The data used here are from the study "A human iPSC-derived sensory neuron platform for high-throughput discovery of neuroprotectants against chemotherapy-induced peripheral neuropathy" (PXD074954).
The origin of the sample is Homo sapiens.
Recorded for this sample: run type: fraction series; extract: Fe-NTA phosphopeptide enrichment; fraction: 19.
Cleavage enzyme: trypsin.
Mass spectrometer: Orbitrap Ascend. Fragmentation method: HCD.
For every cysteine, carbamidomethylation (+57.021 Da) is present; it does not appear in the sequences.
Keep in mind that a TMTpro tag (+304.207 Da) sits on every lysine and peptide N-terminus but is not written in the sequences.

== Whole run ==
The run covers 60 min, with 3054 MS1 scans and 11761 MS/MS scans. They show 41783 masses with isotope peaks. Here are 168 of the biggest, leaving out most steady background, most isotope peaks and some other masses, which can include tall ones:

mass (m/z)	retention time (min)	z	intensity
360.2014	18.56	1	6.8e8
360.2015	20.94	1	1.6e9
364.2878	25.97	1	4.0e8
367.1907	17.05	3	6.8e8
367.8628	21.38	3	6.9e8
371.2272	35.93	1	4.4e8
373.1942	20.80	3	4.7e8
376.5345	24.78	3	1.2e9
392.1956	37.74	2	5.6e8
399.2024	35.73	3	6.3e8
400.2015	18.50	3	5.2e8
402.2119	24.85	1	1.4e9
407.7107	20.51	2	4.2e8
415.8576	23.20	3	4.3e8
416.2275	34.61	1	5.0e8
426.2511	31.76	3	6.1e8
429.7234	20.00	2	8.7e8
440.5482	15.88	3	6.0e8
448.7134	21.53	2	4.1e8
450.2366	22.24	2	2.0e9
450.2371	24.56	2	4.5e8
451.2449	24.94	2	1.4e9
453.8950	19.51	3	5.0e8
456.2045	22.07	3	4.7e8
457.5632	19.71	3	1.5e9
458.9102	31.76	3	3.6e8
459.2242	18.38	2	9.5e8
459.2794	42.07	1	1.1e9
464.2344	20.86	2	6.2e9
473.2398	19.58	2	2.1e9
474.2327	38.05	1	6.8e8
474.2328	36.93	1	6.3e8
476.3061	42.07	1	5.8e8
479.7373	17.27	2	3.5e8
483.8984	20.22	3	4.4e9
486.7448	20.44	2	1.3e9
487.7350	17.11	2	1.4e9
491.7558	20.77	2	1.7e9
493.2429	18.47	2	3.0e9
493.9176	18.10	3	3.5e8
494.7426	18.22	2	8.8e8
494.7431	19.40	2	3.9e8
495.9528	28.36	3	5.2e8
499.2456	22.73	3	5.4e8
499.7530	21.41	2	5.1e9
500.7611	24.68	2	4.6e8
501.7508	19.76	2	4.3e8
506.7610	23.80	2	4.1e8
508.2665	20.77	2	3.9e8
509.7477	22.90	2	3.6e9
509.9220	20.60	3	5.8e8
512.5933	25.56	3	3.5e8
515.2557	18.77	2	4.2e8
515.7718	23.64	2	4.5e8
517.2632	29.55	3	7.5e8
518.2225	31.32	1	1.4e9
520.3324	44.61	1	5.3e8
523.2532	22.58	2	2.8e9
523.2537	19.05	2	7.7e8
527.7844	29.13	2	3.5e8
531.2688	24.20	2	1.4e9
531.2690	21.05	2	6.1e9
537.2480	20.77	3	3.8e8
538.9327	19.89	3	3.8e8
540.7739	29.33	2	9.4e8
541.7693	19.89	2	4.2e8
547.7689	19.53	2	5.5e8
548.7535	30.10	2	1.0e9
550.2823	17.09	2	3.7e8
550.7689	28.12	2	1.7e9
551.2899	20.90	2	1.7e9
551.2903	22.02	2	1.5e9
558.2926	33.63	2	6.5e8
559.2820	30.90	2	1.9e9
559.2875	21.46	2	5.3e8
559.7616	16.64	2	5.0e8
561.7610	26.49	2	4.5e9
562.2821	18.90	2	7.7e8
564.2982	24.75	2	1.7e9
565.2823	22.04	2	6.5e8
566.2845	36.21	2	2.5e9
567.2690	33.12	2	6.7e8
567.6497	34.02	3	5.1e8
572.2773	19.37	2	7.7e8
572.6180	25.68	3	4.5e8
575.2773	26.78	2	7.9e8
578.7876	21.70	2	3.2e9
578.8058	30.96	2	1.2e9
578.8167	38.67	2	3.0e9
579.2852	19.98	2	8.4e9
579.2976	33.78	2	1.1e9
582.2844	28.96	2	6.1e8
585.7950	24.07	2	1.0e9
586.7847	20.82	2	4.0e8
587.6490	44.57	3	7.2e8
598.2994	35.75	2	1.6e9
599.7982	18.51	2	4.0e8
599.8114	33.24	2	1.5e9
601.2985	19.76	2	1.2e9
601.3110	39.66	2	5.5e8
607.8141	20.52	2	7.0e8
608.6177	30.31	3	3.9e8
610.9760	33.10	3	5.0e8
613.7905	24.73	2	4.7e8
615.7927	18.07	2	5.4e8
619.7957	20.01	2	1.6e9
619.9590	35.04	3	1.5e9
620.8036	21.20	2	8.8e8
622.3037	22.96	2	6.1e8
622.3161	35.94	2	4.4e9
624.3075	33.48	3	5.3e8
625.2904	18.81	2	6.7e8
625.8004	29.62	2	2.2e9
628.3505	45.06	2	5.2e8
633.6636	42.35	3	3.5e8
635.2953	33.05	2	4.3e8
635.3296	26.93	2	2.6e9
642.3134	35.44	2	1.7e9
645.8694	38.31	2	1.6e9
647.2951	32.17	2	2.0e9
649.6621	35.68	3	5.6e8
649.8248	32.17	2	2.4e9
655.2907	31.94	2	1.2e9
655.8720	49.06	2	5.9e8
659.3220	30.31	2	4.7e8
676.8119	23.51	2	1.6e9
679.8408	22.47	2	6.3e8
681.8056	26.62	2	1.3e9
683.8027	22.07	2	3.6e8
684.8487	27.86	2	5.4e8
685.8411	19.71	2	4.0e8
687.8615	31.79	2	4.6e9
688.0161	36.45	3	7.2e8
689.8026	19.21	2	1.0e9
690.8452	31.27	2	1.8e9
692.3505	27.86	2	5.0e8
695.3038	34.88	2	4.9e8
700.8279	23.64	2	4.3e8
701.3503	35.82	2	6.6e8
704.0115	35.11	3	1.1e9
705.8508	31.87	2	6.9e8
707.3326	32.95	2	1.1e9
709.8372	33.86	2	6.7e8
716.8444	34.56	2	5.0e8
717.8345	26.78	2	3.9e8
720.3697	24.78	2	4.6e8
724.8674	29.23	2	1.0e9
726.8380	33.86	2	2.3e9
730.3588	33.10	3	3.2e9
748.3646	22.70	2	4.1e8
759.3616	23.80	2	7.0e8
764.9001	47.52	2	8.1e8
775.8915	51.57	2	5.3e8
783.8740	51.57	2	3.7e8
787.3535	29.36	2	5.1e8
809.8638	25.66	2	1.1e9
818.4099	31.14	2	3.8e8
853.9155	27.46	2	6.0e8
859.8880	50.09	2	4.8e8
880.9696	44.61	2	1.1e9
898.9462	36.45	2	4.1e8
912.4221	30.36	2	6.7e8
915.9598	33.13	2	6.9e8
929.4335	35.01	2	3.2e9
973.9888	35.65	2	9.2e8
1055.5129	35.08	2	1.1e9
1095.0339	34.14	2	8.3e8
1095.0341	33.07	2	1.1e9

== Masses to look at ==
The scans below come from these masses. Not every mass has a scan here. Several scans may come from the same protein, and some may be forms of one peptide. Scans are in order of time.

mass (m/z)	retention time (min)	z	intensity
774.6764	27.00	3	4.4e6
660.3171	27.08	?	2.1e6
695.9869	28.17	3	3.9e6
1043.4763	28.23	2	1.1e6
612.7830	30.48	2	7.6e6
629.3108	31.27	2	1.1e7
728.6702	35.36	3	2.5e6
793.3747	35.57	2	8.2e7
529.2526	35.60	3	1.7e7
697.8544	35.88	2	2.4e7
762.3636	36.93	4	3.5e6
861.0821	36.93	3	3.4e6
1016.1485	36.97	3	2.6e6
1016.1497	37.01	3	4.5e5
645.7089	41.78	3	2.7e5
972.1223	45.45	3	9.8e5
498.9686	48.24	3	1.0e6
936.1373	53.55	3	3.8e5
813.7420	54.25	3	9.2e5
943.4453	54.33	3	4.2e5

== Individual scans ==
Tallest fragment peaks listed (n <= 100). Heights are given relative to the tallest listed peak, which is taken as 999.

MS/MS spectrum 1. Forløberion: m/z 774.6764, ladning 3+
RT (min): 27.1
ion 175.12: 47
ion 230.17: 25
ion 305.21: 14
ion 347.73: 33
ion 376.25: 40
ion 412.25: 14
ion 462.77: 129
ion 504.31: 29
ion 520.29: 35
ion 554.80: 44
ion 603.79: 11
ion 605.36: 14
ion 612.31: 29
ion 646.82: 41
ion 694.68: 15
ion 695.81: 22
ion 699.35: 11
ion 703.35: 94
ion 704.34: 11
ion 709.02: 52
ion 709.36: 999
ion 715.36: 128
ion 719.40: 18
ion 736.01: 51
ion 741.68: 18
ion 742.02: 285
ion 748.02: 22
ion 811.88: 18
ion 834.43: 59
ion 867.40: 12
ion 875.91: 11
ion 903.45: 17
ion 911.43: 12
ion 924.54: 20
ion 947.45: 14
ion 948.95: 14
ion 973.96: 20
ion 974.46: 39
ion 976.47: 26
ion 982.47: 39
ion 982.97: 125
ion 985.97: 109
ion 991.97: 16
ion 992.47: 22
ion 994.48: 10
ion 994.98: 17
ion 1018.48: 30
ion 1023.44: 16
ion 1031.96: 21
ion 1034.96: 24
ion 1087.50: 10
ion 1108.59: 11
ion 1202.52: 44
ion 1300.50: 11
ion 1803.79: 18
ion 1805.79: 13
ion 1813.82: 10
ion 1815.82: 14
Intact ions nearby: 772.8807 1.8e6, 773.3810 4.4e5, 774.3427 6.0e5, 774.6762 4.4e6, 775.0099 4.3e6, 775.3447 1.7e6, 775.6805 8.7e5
Assigned peaks: 175.12 y1, 347.73 y3++, 412.25 y4++, 924.54 y5, 462.77 y5++, 520.29 y6++, 603.79 y7++, 376.25 b1, 504.31 b2, 605.36 b3, 719.40 b4, 834.43 b5, 1108.59 y7-H3PO4, 554.80 y7-H3PO4++, 612.31 y8-H3PO4++, 695.81 y9-H3PO4++, 903.45 b6-H3PO4, 1018.48 b7-H3PO4, 1300.50 b9-H3PO4, 742.02 precursor-H3PO4+++, 305.21 cleaved tag
Top candidate: AQTNDS[Phospho]DS[Phospho]DTESKR
Reliability: very high

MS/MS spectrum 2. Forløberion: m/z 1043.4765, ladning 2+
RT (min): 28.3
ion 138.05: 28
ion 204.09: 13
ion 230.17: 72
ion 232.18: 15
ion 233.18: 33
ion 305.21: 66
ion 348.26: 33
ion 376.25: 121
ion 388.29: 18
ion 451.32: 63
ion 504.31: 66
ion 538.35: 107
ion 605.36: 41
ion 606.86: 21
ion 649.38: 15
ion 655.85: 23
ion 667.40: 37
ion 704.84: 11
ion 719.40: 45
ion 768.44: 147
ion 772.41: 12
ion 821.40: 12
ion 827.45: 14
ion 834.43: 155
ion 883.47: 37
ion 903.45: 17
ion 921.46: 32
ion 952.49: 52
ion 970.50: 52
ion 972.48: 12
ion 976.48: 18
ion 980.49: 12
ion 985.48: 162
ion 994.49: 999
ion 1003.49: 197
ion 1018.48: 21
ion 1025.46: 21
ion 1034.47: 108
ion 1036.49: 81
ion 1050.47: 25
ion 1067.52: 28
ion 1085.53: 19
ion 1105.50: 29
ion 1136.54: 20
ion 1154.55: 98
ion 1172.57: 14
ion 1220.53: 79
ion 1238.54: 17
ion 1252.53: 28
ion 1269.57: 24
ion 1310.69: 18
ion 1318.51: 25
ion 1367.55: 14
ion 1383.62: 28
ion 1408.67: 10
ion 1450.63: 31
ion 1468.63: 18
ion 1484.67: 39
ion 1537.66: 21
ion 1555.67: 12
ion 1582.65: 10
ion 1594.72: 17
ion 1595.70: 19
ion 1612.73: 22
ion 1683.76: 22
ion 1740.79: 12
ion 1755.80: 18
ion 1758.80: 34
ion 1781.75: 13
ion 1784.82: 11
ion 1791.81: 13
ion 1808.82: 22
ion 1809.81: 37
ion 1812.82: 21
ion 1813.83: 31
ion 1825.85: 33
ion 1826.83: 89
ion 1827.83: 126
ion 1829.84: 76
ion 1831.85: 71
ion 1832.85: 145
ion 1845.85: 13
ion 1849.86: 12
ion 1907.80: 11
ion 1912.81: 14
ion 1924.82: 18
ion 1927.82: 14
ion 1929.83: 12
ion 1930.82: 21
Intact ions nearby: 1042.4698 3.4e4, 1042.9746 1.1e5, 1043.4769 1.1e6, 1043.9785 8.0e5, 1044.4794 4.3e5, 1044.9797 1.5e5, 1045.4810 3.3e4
Relative to scan 1, the neutral mass is about 236.07 Da lighter. Recurring here: scan 1's b1, b2, b3, b4 and b5.
Assigned peaks: 451.32 y1, 538.35 y2, 667.40 y3, 768.44 y4, 883.47 y5, 1050.47 y6, 1252.53 y8, 1367.55 y9, 1582.65 y11, 376.25 b1, 504.31 b2, 605.36 b3, 719.40 b4, 834.43 b5, 921.46 b6, 1036.49 b7, 1318.51 b9, 649.38 y3-H2O, 952.49 y6-H3PO4, 1067.52 y7-H3PO4, 1154.55 y8-H3PO4, 1269.57 y9-H3PO4, 1383.62 y10-H3PO4, 1484.67 y11-H3PO4, 1612.73 y12-H3PO4, 903.45 b6-H2O, 1018.48 b7-H2O, 1105.50 b8-H3PO4, 1220.53 b9-H3PO4, 1450.63 b11-H3PO4, 1537.66 b12-H3PO4, 348.26 a1, 994.49 precursor-H3PO4++, 1034.47 precursor-H2O++, 305.21 cleaved tag
Top candidate: AQTNDSDS[Phospho]DTESK
Reliability: very high

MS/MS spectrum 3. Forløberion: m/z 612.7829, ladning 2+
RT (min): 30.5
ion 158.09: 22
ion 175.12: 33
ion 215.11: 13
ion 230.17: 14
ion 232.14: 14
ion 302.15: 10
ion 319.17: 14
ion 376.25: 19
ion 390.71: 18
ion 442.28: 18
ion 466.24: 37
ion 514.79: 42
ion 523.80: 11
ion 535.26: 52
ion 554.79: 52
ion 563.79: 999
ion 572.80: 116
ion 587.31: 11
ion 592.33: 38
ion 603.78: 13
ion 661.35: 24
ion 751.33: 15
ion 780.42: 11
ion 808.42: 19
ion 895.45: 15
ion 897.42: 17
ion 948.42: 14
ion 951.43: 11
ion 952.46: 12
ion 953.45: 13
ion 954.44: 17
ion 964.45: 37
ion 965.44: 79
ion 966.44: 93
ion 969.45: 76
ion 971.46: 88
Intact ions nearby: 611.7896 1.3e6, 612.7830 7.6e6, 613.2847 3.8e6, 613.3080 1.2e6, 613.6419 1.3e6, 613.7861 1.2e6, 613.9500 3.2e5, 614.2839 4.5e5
Assigned peaks: 175.12 y1, 232.14 y2, 319.17 y3, 466.24 y4, 376.25 b1, 592.33 b3, 158.09 y1-NH3, 215.11 y2-NH3, 302.15 y3-NH3, 535.26 y5-H3PO4, 751.33 y7-H3PO4, 661.35 b4-H3PO4, 808.42 b5-H3PO4, 895.45 b6-H3PO4, 563.79 precursor-H3PO4++, 603.78 precursor-H2O++
Top candidate: ATDS[Phospho]FSGR
Reliability: very high

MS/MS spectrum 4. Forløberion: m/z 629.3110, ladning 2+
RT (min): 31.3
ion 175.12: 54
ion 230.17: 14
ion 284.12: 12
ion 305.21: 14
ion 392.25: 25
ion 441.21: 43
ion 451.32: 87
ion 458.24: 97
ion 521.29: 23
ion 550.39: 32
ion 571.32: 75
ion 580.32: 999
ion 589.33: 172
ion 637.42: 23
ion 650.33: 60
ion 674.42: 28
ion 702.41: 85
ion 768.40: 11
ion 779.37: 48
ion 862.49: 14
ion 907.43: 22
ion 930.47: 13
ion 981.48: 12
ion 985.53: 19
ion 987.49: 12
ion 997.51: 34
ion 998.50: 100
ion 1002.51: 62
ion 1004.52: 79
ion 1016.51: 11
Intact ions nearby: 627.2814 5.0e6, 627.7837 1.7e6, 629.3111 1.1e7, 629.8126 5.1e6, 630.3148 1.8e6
Assigned peaks: 175.12 y1, 458.24 y4, 571.32 y5, 392.25 b1, 441.21 y4-NH3, 768.40 y8-H3PO4, 589.33 b4-H3PO4, 702.41 b5-H3PO4, 985.53 b8-H3PO4, 580.32 precursor-H3PO4++, 284.12 int PGE, 305.21 cleaved tag
Top candidate: SAGS[Phospho]IPGER
Reliability: very high

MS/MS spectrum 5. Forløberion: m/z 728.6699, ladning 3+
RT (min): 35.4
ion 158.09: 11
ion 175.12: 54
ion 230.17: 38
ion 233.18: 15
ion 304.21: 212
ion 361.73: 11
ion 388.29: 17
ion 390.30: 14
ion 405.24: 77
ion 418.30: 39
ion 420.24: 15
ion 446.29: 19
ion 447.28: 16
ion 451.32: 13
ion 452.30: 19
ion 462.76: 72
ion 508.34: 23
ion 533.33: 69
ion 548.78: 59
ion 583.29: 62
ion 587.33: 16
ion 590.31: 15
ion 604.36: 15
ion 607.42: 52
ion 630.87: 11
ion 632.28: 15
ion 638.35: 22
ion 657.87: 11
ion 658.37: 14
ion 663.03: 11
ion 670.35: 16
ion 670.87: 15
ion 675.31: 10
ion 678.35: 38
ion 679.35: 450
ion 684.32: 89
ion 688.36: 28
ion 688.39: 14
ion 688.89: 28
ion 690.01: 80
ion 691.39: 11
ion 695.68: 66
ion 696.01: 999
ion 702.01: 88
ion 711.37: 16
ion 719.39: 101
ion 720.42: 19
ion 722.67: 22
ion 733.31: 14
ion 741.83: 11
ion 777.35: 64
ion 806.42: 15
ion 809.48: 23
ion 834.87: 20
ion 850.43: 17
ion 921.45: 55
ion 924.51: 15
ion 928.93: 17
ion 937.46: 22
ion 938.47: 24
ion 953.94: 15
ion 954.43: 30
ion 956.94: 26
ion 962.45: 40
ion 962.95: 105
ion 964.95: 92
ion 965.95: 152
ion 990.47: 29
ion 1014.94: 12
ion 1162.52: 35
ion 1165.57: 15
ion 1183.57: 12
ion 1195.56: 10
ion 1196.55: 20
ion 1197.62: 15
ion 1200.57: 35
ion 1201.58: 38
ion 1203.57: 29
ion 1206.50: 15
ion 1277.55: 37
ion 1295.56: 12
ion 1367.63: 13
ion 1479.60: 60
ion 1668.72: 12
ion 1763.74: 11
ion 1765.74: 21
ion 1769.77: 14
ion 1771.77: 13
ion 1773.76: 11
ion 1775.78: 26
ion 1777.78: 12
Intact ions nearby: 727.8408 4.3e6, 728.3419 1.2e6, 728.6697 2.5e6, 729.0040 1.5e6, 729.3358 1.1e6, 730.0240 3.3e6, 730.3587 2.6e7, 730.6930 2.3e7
Assigned peaks: 175.12 y1, 607.42 y2, 304.21 y2++, 361.73 y3++, 809.48 y4, 405.24 y4++, 924.51 y5, 462.76 y5++, 548.78 y7++, 632.28 y8++, 733.31 y10++, 418.30 b1, 533.33 b2, 604.36 b3, 719.39 b4, 806.42 b5, 921.45 b6, 158.09 y1-NH3, 1165.57 y8-H3PO4, 583.29 y8-H3PO4++, 1367.63 y10-H3PO4, 684.32 y10-H3PO4++, 741.83 y11-H3PO4++, 777.35 y12-H3PO4++, 1668.72 y13-H3PO4, 834.87 y13-H3PO4++, 990.47 b7-H3PO4, 1162.52 b9-H3PO4, 1277.55 b10-H3PO4, 1479.60 b12-H3PO4, 390.30 a1, 691.39 a4, 696.01 precursor-H3PO4+++, 722.67 precursor-H2O+++
Top candidate: LDADSDS[Phospho]GDDSDKR
Reliability: very high

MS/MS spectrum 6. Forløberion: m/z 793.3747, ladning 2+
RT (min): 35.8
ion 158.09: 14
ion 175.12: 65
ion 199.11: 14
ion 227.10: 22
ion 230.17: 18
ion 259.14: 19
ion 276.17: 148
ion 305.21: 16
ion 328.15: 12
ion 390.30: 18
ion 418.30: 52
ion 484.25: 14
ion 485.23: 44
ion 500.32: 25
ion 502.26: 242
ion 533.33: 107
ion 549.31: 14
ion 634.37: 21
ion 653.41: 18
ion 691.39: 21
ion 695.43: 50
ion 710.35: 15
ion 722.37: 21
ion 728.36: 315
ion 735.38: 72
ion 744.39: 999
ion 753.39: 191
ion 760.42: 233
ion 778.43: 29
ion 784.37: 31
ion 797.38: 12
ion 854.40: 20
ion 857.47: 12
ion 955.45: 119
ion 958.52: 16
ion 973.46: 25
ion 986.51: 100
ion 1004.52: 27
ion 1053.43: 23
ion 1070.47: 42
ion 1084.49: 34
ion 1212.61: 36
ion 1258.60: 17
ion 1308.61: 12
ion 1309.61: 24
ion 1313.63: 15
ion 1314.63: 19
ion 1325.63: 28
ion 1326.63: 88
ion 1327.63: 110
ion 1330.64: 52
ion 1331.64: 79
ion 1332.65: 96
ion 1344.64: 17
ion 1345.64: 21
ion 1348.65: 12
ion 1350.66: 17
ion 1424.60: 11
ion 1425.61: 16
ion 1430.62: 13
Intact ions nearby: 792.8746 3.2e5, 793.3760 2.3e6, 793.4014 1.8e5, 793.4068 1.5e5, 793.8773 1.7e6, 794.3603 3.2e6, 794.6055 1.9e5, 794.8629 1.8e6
Assigned peaks: 175.12 y1, 276.17 y2, 502.26 y4, 728.36 y6, 1053.43 y9, 418.30 b1, 533.33 b2, 634.37 b3, 691.39 b4, 955.45 b6, 1084.49 b7, 158.09 y1-NH3, 259.14 y2-NH3, 484.25 y4-H2O, 485.23 y4-NH3, 710.35 y6-H2O, 797.38 y7-H3PO4, 854.40 y8-H3PO4, 1070.47 y10-H3PO4, 760.42 b5-H3PO4, 857.47 b6-H3PO4, 986.51 b7-H3PO4, 1212.61 b9-H3PO4, 390.30 a1, 744.39 precursor-H3PO4++, 784.37 precursor-H2O++, 199.11 int PE-CO, 227.10 int PE, 328.15 int PET, 305.21 cleaved tag
Top candidate: LDTGS[Phospho]PEPETR
Reliability: very high

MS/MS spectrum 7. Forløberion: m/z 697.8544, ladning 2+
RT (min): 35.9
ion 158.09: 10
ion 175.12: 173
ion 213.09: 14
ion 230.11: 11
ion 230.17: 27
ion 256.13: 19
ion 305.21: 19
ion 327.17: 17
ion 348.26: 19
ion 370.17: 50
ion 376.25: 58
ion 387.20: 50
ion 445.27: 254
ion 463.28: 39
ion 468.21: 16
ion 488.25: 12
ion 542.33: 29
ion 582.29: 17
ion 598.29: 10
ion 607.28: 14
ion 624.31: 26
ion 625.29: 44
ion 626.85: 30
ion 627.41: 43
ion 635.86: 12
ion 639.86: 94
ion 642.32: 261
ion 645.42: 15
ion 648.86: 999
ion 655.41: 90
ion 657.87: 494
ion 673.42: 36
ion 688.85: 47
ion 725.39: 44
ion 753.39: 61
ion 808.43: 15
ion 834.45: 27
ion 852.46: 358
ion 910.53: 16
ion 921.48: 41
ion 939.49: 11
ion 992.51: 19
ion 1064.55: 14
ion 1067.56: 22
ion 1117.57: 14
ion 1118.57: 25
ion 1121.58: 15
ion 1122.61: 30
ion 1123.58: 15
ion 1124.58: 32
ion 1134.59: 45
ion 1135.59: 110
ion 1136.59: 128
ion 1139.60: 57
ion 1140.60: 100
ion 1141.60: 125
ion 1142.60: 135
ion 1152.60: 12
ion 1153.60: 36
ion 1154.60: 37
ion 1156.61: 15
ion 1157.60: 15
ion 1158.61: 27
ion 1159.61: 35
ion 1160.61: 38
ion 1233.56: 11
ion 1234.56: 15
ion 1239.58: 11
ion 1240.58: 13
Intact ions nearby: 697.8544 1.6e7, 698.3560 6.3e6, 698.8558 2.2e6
Assigned peaks: 175.12 y1, 387.20 y3, 488.25 y4, 642.32 y6, 852.46 y8, 376.25 b1, 753.39 b4, 158.09 y1-NH3, 370.17 y3-NH3, 624.31 y6-H2O, 625.29 y6-NH3, 834.45 y8-H2O, 921.48 y9-H3PO4, 445.27 b2-H3PO4, 542.33 b3-H3PO4, 655.41 b4-H3PO4, 910.53 b7-H3PO4, 1122.61 b9-H3PO4, 348.26 a1, 725.39 a4, 648.86 precursor-H3PO4++, 688.85 precursor-H2O++, 213.09 int PD, 256.13 int PGT, 468.21 int PGTPD, 305.21 cleaved tag
Top candidate: AS[Phospho]PIPGTPDR
Reliability: very high

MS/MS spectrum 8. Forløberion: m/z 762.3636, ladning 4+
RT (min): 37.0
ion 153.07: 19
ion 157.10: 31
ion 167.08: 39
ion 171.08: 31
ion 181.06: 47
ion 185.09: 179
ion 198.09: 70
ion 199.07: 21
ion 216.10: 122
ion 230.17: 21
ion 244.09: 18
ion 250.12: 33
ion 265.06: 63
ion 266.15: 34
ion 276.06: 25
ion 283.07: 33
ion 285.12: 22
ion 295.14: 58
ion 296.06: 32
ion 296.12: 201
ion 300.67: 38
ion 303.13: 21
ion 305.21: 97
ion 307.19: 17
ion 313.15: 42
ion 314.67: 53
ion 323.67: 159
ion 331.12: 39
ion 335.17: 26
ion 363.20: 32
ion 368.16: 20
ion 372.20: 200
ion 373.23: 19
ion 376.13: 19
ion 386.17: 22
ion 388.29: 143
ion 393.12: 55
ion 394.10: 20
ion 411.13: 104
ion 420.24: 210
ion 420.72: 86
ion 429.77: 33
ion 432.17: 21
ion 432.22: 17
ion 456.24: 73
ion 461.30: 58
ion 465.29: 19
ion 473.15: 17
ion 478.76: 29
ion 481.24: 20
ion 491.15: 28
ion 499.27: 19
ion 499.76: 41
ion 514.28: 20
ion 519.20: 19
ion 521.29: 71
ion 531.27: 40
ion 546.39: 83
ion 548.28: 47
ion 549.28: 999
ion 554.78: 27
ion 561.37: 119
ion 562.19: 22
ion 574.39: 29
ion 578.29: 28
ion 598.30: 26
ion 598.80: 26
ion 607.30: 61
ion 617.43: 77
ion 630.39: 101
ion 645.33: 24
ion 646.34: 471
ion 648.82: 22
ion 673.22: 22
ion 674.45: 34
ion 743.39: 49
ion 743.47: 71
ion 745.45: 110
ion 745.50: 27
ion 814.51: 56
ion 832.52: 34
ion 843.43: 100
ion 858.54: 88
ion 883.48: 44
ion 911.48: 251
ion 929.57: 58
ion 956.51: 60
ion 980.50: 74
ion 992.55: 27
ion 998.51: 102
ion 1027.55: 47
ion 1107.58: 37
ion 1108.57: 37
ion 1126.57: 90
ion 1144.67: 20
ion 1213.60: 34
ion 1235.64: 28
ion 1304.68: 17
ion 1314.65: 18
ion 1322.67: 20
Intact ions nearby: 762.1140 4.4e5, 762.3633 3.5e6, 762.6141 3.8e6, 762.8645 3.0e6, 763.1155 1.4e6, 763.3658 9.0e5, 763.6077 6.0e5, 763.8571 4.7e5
Assigned peaks: 283.07 y2, 411.13 y3, 843.43 y4, 956.51 y5, 478.76 y5++, 1027.55 y6, 514.28 y6++, 420.24 b1, 549.28 b2, 646.34 b3, 743.39 b4, 911.48 b6, 998.51 b7, 1126.57 b8, 1213.60 b9, 1314.65 b10, 185.09 y2-H3PO4, 265.06 y2-H2O, 313.15 y3-H3PO4, 393.12 y3-H2O, 394.10 y3-NH3, 745.45 y4-H3PO4, 373.23 y4-H3PO4++, 858.54 y5-H3PO4, 429.77 y5-H3PO4++, 929.57 y6-H3PO4, 465.29 y6-H3PO4++, 1144.67 y8-H3PO4, 1304.68 y9-H3PO4, 531.27 b2-H2O, 980.50 b7-H2O, 1108.57 b8-H2O, 521.29 a2, 883.48 a6, 198.09 int SQ-H2O, 216.10 int SQ, 244.09 int QD, 266.15 int PPA, 276.06 int DC, 285.12 int SQS-H2O, 296.06 int QS[Phospho], 303.13 int SQS, 331.12 int SQD, 363.20 int PPPA, 376.13 int CSQ, 432.17 int TSQD, 481.24 int PPASQ, 491.15 int SQDC, 546.39 int LK, 561.37 int KQ, 578.29 int PPPASQ, 617.43 int ALK, 674.45 int LKQ, 305.21 cleaved tag
Top candidate: DEPPPASQSTSQDCSQALKQS[Phospho]P
Reliability: very high

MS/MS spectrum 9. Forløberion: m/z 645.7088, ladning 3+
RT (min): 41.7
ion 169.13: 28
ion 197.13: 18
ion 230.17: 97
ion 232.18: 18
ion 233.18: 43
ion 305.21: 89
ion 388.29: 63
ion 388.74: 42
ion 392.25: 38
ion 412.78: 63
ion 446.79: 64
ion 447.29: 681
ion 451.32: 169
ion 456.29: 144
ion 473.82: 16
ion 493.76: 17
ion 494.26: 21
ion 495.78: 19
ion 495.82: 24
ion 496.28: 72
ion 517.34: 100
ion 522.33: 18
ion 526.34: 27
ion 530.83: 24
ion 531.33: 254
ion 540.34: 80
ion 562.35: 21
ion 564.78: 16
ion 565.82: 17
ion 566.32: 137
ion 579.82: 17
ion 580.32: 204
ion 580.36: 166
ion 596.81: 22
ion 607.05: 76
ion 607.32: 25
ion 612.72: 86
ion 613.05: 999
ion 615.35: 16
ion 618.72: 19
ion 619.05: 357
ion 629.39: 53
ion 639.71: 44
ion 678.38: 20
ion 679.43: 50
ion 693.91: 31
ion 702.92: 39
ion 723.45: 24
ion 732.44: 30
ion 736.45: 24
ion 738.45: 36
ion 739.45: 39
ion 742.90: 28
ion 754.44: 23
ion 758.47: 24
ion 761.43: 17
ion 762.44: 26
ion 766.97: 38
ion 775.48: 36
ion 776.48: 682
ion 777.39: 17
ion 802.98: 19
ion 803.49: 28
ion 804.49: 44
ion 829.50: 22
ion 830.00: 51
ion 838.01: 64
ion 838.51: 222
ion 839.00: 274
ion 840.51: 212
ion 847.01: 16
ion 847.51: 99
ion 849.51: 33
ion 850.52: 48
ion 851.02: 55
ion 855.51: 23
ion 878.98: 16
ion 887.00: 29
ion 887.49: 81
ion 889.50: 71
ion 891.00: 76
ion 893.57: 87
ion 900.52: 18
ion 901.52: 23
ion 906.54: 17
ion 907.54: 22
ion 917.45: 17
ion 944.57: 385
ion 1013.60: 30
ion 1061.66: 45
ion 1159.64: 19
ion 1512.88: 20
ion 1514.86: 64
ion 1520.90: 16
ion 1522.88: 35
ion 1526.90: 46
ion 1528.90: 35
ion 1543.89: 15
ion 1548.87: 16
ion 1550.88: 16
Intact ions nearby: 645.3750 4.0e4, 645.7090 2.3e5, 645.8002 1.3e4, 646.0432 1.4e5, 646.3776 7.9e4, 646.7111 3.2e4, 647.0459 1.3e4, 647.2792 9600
Assigned peaks: 451.32 y1, 580.36 y2, 679.43 y3, 776.48 y4, 388.74 y4++, 944.57 y6, 1543.89 y8, 392.25 b1, 412.78 b2++, 496.28 b3++, 1159.64 b5, 580.32 b5++, 678.38 b7++, 742.90 b8++, 562.35 y2-H2O, 758.47 y4-H2O, 1013.60 y7-H3PO4, 723.45 y8-H3PO4++, 893.57 b3-H3PO4, 447.29 b3-H3PO4++, 495.82 b4-H3PO4++, 1061.66 b5-H3PO4, 531.33 b5-H3PO4++, 629.39 b7-H3PO4++, 693.91 b8-H3PO4++, 613.05 precursor-H3PO4+++, 639.71 precursor-H2O+++, 169.13 int PV-CO, 197.13 int PV, 494.26 int PAPVE, 305.21 cleaved tag
Top candidate: SKS[Phospho]PAPVEK
Reliability: very high

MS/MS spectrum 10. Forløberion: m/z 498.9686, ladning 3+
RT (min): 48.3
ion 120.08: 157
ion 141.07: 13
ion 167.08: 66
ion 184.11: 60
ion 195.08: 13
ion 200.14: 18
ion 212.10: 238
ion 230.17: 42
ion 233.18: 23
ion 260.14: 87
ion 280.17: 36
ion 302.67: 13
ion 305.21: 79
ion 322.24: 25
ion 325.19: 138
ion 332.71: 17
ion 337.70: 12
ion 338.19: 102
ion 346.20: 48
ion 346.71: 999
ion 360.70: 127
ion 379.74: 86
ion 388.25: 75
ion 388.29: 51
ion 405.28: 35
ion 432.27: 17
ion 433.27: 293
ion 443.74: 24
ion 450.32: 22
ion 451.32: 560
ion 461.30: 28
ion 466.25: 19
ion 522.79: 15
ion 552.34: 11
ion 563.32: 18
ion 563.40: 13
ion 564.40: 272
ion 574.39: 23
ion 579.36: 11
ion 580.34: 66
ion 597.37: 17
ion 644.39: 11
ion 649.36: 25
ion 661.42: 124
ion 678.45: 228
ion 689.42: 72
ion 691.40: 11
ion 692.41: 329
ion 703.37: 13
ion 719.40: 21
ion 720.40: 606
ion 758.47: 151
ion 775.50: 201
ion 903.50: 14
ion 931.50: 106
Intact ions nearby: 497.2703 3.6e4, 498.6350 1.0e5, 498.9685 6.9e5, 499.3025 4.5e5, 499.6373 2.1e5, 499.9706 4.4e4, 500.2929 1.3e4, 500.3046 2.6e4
Assigned peaks: 451.32 y1, 564.40 y2, 678.45 y3, 775.50 y4, 388.25 y4++, 433.27 b1, 580.34 b2, 649.36 b3, 720.40 b4, 931.50 b6, 661.42 y3-NH3, 758.47 y4-NH3, 379.74 y4-NH3++, 563.32 b2-NH3, 703.37 b4-NH3, 405.28 a1, 552.34 a2, 692.41 a4, 903.50 a6, 141.07 int S[Dehydrated]A, 184.11 int PN-CO, 212.10 int PN, 325.19 int PNL, 120.08 immonium F, 305.21 cleaved tag
Top candidate: QFS[Dehydrated]APNLK
Reliability: high

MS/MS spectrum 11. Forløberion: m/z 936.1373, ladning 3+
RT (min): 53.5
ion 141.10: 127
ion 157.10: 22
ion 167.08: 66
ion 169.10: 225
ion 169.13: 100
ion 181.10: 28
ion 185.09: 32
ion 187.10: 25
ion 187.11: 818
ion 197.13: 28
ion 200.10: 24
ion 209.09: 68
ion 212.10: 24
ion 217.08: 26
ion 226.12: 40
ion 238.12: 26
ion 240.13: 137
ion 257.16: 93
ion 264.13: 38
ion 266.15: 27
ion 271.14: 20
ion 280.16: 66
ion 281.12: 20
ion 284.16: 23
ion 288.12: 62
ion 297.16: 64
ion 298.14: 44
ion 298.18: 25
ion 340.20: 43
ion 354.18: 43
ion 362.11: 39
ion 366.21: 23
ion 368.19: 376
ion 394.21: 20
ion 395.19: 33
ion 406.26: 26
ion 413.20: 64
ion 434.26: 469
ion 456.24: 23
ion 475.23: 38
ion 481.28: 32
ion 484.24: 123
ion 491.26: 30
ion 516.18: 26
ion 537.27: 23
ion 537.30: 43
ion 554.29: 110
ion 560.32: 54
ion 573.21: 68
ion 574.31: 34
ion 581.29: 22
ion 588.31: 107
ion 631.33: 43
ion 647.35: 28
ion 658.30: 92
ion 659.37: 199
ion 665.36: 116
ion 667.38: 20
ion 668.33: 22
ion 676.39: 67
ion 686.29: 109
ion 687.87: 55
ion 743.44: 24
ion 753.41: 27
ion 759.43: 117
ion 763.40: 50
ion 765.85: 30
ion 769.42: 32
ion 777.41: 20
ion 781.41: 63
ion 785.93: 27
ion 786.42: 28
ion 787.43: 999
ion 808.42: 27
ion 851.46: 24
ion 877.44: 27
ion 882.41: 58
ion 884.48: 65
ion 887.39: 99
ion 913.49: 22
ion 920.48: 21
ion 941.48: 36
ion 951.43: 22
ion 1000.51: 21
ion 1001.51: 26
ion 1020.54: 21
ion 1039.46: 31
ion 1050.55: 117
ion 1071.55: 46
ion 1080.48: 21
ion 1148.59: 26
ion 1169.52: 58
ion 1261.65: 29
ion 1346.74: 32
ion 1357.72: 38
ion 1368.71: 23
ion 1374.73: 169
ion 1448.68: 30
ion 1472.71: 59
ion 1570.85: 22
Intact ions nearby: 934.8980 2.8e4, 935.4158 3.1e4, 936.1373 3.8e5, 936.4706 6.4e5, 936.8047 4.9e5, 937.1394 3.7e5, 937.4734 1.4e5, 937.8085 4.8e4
Assigned peaks: 187.11 y2, 554.29 y6, 667.38 y7, 851.46 y9, 434.26 b1, 659.37 b3, 787.43 b4, 884.48 b5, 1472.71 b11, 169.10 y2-H2O, 297.16 y3-H2O, 298.14 y3-NH3, 368.19 y4-H2O, 537.27 y6-NH3, 769.42 b4-H2O, 1050.55 b7-H3PO4, 1261.65 b10-H3PO4, 1374.73 b11-H3PO4, 1570.85 b13-H3PO4, 406.26 a1, 759.43 a4, 157.10 int PS-CO, 167.08 int PS-H2O, 169.13 int PV-CO, 185.09 int PS, 197.13 int PV, 200.10 int AQ, 212.10 int PGG, 217.08 int SE, 226.12 int PQ, 240.13 int PAA, 266.15 int PVS-H2O, 271.14 int AAQ, 280.16 int PSL-H2O, 284.16 int PVS, 288.12 int SEA, 298.18 int PSL, 354.18 int PQQ, 362.11 int PPS[Phospho], 413.20 int PVSE, 484.24 int PVSEA, 516.18 int PPS[Phospho]PG, 537.30 int PSLPAA, 573.21 int PPS[Phospho]PGG, 581.29 int PVSEAP
Top candidate: EPQQPPS[Phospho]PGGLPVSEAPSLPAAQPA
Reliability: very high

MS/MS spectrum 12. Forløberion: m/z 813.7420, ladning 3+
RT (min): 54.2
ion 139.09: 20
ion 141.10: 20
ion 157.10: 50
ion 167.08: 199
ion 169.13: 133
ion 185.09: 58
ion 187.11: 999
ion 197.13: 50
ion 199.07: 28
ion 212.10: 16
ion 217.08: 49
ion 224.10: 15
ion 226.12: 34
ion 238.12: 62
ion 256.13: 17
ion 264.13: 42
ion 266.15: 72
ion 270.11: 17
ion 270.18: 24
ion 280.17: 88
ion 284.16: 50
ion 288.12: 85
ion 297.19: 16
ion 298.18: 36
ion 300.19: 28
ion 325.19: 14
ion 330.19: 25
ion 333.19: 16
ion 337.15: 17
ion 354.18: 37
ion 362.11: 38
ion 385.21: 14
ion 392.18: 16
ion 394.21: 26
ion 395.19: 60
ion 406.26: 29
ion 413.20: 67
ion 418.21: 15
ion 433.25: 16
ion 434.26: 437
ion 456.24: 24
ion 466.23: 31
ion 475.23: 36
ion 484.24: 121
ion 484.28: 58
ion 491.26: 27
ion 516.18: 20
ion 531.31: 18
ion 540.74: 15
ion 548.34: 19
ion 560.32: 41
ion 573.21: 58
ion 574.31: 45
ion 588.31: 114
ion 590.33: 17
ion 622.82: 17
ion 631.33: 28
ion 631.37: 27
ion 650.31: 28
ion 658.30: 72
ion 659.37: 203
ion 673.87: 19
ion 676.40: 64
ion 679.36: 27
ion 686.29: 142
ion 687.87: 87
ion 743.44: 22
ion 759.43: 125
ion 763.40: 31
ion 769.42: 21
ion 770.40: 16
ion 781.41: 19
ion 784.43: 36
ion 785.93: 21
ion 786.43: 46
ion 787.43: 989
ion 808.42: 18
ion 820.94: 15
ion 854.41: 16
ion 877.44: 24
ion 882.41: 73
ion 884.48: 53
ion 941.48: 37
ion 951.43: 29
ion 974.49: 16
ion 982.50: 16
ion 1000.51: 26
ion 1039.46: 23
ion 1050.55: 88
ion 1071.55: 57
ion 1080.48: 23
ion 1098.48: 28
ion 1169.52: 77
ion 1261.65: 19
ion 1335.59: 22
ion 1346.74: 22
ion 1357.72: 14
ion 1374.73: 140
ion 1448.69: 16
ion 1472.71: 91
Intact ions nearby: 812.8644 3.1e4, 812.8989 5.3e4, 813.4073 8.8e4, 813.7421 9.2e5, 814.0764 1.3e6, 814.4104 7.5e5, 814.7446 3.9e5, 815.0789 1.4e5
Relative to scan 11, the neutral mass is about 367.19 Da lighter. Recurring here: scan 11's b1, b3, b4, b5, b11 and y2. Moved by the same mass: scan 11's y7 to 300.19 (y3 here), y9 to 484.28 (y5 here).
Assigned peaks: 187.11 y2, 300.19 y3, 484.28 y5, 434.26 b1, 531.31 b2, 659.37 b3, 787.43 b4, 884.48 b5, 1472.71 b11, 769.42 b4-H2O, 770.40 b4-NH3, 1050.55 b7-H3PO4, 1261.65 b10-H3PO4, 1374.73 b11-H3PO4, 406.26 a1, 631.37 a3, 759.43 a4, 157.10 int PS-CO, 167.08 int PS-H2O, 169.13 int PV-CO, 185.09 int PS, 197.13 int PV, 199.07 int SE-H2O, 212.10 int PGG, 217.08 int SE, 226.12 int PQ, 238.12 int APS-H2O, 256.13 int APS, 266.15 int PVS-H2O, 270.11 int SEA-H2O, 280.17 int PSL-H2O, 284.16 int PVS, 288.12 int SEA, 298.18 int PSL, 325.19 int PGGL, 354.18 int PQQ, 362.11 int PPS[Phospho], 413.20 int PVSE, 484.24 int PVSEA, 516.18 int PPS[Phospho]PG, 573.21 int PPS[Phospho]PGG
Top candidate: EPQQPPS[Phospho]PGGLPVSEAPSLPA
Reliability: very high

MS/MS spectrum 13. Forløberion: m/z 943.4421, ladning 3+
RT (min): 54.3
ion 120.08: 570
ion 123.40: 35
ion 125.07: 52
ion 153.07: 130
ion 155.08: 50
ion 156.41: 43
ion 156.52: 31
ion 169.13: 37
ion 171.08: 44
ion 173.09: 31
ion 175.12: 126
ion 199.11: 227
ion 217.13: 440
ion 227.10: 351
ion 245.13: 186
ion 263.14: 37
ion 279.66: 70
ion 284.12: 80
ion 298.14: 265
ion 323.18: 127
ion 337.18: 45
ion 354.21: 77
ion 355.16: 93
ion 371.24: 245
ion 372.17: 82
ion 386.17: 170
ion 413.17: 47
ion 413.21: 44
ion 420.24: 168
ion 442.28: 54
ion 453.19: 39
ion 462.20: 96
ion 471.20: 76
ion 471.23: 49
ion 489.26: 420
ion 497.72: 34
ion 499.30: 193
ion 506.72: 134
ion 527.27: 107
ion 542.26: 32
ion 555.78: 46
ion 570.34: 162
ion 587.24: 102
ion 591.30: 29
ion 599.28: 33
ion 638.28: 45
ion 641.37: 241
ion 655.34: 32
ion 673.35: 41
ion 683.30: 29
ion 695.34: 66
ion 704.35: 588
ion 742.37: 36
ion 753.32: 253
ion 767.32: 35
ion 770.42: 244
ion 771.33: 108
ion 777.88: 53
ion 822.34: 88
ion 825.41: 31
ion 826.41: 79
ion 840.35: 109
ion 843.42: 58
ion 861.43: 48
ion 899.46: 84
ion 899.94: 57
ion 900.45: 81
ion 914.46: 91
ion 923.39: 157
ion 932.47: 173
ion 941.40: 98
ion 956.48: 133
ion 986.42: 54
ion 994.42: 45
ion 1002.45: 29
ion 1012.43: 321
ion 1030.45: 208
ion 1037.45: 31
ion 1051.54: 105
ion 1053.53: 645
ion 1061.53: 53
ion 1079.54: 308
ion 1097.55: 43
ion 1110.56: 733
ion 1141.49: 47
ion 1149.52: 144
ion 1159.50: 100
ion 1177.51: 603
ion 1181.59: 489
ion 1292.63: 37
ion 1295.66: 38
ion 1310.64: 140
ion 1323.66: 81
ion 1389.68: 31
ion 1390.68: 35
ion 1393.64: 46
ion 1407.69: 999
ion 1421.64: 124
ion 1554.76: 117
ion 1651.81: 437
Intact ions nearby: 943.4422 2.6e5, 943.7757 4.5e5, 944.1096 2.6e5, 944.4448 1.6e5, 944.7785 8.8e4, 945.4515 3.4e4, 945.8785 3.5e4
Assigned peaks: 175.12 y1, 371.24 y3, 442.28 y4, 499.30 y5, 570.34 y6, 641.37 y7, 770.42 y8, 899.46 y9, 956.48 y10, 1053.53 y11, 527.27 y11++, 1110.56 y12, 555.78 y12++, 1181.59 y13, 591.30 y13++, 1310.64 y14, 1407.69 y15, 704.35 y15++, 1554.76 y16, 777.88 y16++, 1651.81 y17, 826.41 y17++, 899.94 y18++, 420.24 b1, 587.24 b2, 771.33 b4, 1030.45 b7, 1177.51 b8, 1421.64 b10, 354.21 y3-NH3, 1292.63 y14-H2O, 1389.68 y15-H2O, 1390.68 y15-NH3, 695.34 y15-H2O++, 489.26 b2-H3PO4, 673.35 b4-H3PO4, 753.32 b4-H2O, 840.35 b5-H2O, 861.43 b6-H3PO4, 941.40 b6-H2O, 932.47 b7-H3PO4, 1012.43 b7-H2O, 1079.54 b8-H3PO4, 1159.50 b8-H2O, 1323.66 b10-H3PO4, 1002.45 a7, 1149.52 a8, 1393.64 a10, 155.08 int GP, 173.09 int TA, 199.11 int PE-CO, 217.13 int FP-CO, 227.10 int PE, 245.13 int FP, 284.12 int PGE, 298.14 int PEA, 355.16 int PEAG, 413.17 int PGEE, 471.23 int PFPE, 542.26 int PFPEA, 599.28 int PFPEAG, 120.08 immonium F, 900.45 y18++ 13C
Top candidate: DS[Phospho]PSSTAFPFPEAGPGEEAAGAPVR
Reliability: very high

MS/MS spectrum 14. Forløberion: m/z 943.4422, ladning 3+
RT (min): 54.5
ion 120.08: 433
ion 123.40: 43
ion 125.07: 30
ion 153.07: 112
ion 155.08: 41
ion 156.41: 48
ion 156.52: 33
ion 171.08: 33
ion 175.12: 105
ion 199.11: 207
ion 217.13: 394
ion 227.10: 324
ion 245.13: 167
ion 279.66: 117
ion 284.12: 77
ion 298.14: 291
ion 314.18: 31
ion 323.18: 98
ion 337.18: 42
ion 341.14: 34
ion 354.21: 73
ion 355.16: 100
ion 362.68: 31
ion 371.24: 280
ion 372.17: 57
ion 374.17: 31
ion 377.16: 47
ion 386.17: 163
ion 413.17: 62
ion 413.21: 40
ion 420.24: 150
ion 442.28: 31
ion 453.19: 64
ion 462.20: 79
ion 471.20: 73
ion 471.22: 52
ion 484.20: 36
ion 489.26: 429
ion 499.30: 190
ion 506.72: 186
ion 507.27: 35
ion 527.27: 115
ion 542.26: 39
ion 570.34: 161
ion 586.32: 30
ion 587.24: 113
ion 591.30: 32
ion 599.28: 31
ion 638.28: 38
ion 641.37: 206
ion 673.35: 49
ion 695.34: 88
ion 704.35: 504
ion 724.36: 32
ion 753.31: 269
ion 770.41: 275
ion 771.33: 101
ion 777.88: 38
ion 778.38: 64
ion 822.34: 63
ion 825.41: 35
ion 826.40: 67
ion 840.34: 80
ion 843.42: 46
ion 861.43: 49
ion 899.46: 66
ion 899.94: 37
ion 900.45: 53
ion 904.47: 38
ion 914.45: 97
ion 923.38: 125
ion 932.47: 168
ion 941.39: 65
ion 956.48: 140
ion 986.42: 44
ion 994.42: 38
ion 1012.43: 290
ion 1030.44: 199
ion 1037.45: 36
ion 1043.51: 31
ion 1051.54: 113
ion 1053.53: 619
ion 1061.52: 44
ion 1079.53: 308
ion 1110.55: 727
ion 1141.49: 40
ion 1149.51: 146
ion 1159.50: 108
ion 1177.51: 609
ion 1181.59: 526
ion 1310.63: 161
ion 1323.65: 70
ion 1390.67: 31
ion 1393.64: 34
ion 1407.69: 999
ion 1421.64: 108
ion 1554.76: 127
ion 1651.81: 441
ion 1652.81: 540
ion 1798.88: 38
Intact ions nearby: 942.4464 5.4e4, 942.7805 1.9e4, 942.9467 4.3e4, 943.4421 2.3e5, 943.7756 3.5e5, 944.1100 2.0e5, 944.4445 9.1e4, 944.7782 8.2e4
The same precursor as scan 13 and at about the same time. Shared peaks include that scan's y14, y15, y15++, y16, y16++, y17, y17++ and y18++.
Assigned peaks: 175.12 y1, 371.24 y3, 442.28 y4, 499.30 y5, 570.34 y6, 641.37 y7, 770.41 y8, 899.46 y9, 956.48 y10, 1053.53 y11, 527.27 y11++, 1110.55 y12, 1181.59 y13, 591.30 y13++, 1310.63 y14, 1407.69 y15, 704.35 y15++, 1554.76 y16, 777.88 y16++, 1651.81 y17, 826.40 y17++, 1798.88 y18, 899.94 y18++, 420.24 b1, 587.24 b2, 771.33 b4, 1030.44 b7, 1177.51 b8, 1421.64 b10, 354.21 y3-NH3, 695.34 y15-H2O++, 489.26 b2-H3PO4, 586.32 b3-H3PO4, 673.35 b4-H3PO4, 753.31 b4-H2O, 840.34 b5-H2O, 861.43 b6-H3PO4, 941.39 b6-H2O, 932.47 b7-H3PO4, 1012.43 b7-H2O, 1079.53 b8-H3PO4, 1159.50 b8-H2O, 1323.65 b10-H3PO4, 1149.51 a8, 1393.64 a10, 155.08 int GP, 199.11 int PE-CO, 217.13 int FP-CO, 227.10 int PE, 245.13 int FP, 284.12 int PGE, 298.14 int PEA, 341.14 int GPGE, 355.16 int PEAG, 374.17 int FPE, 413.17 int PGEE, 471.22 int PFPE, 484.20 int PGEEA, 542.26 int PFPEA, 599.28 int PFPEAG, 120.08 immonium F, 778.38 y16++ 13C, 900.45 y18++ 13C, 1652.81 y17 13C
Top candidate: DS[Phospho]PSSTAFPFPEAGPGEEAAGAPVR
Reliability: very high

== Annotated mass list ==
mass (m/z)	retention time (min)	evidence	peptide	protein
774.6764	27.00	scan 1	AQTNDS[Phospho]DS[Phospho]DTESKR	CHD2
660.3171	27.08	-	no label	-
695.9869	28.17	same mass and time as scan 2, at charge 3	AQTNDSDS[Phospho]DTESK	CHD2
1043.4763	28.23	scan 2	AQTNDSDS[Phospho]DTESK	CHD2
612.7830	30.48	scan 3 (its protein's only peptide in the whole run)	ATDS[Phospho]FSGR	MKNK2 (rests on one peptide)
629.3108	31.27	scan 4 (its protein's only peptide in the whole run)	SAGS[Phospho]IPGER	RELA (rests on one peptide)
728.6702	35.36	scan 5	LDADSDS[Phospho]GDDSDKR	KIF1B
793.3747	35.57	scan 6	LDTGS[Phospho]PEPETR	ICE1
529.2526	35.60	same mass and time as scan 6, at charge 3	LDTGS[Phospho]PEPETR	ICE1
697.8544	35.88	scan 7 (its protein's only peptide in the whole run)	AS[Phospho]PIPGTPDR	SIPA1L2 (rests on one peptide)
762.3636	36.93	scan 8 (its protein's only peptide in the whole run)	DEPPPASQSTSQDCSQALKQS[Phospho]P	MIA3 (rests on one peptide)
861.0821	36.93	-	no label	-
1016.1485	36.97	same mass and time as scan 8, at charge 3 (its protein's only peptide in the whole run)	DEPPPASQSTSQDCSQALKQS[Phospho]P	MIA3 (rests on one peptide)
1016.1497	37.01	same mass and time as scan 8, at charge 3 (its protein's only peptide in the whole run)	DEPPPASQSTSQDCSQALKQS[Phospho]P	MIA3 (rests on one peptide)
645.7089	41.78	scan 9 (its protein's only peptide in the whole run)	SKS[Phospho]PAPVEK	ZNF608 (rests on one peptide)
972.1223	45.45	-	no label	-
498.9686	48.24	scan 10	QFS[Dehydrated]APNLK	KIF1B
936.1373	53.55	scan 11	EPQQPPS[Phospho]PGGLPVSEAPSLPAAQPA	FMN2
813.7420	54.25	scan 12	EPQQPPS[Phospho]PGGLPVSEAPSLPA	FMN2
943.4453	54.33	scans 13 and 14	DS[Phospho]PSSTAFPFPEAGPGEEAAGAPVR	FMN2

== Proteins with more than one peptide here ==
- Scans 1 and 2: 2 peptides of Chromodomain-helicase-DNA-binding protein 2 (CHD2, O14647). These scans cover residues 1080-1093 of its 1828 residues.
- Scans 5 and 10: 2 peptides of Isoform 3 of Kinesin-like protein KIF1B (KIF1B, O60333-3). These scans cover residues 659-672 and 1139-1146 of its 1153 residues.
- Scans 11, 12, 13 and 14: 3 peptides of Formin-2 (FMN2, Q9NZ56). These scans cover residues 289-313 and 316-340 of its 1722 residues.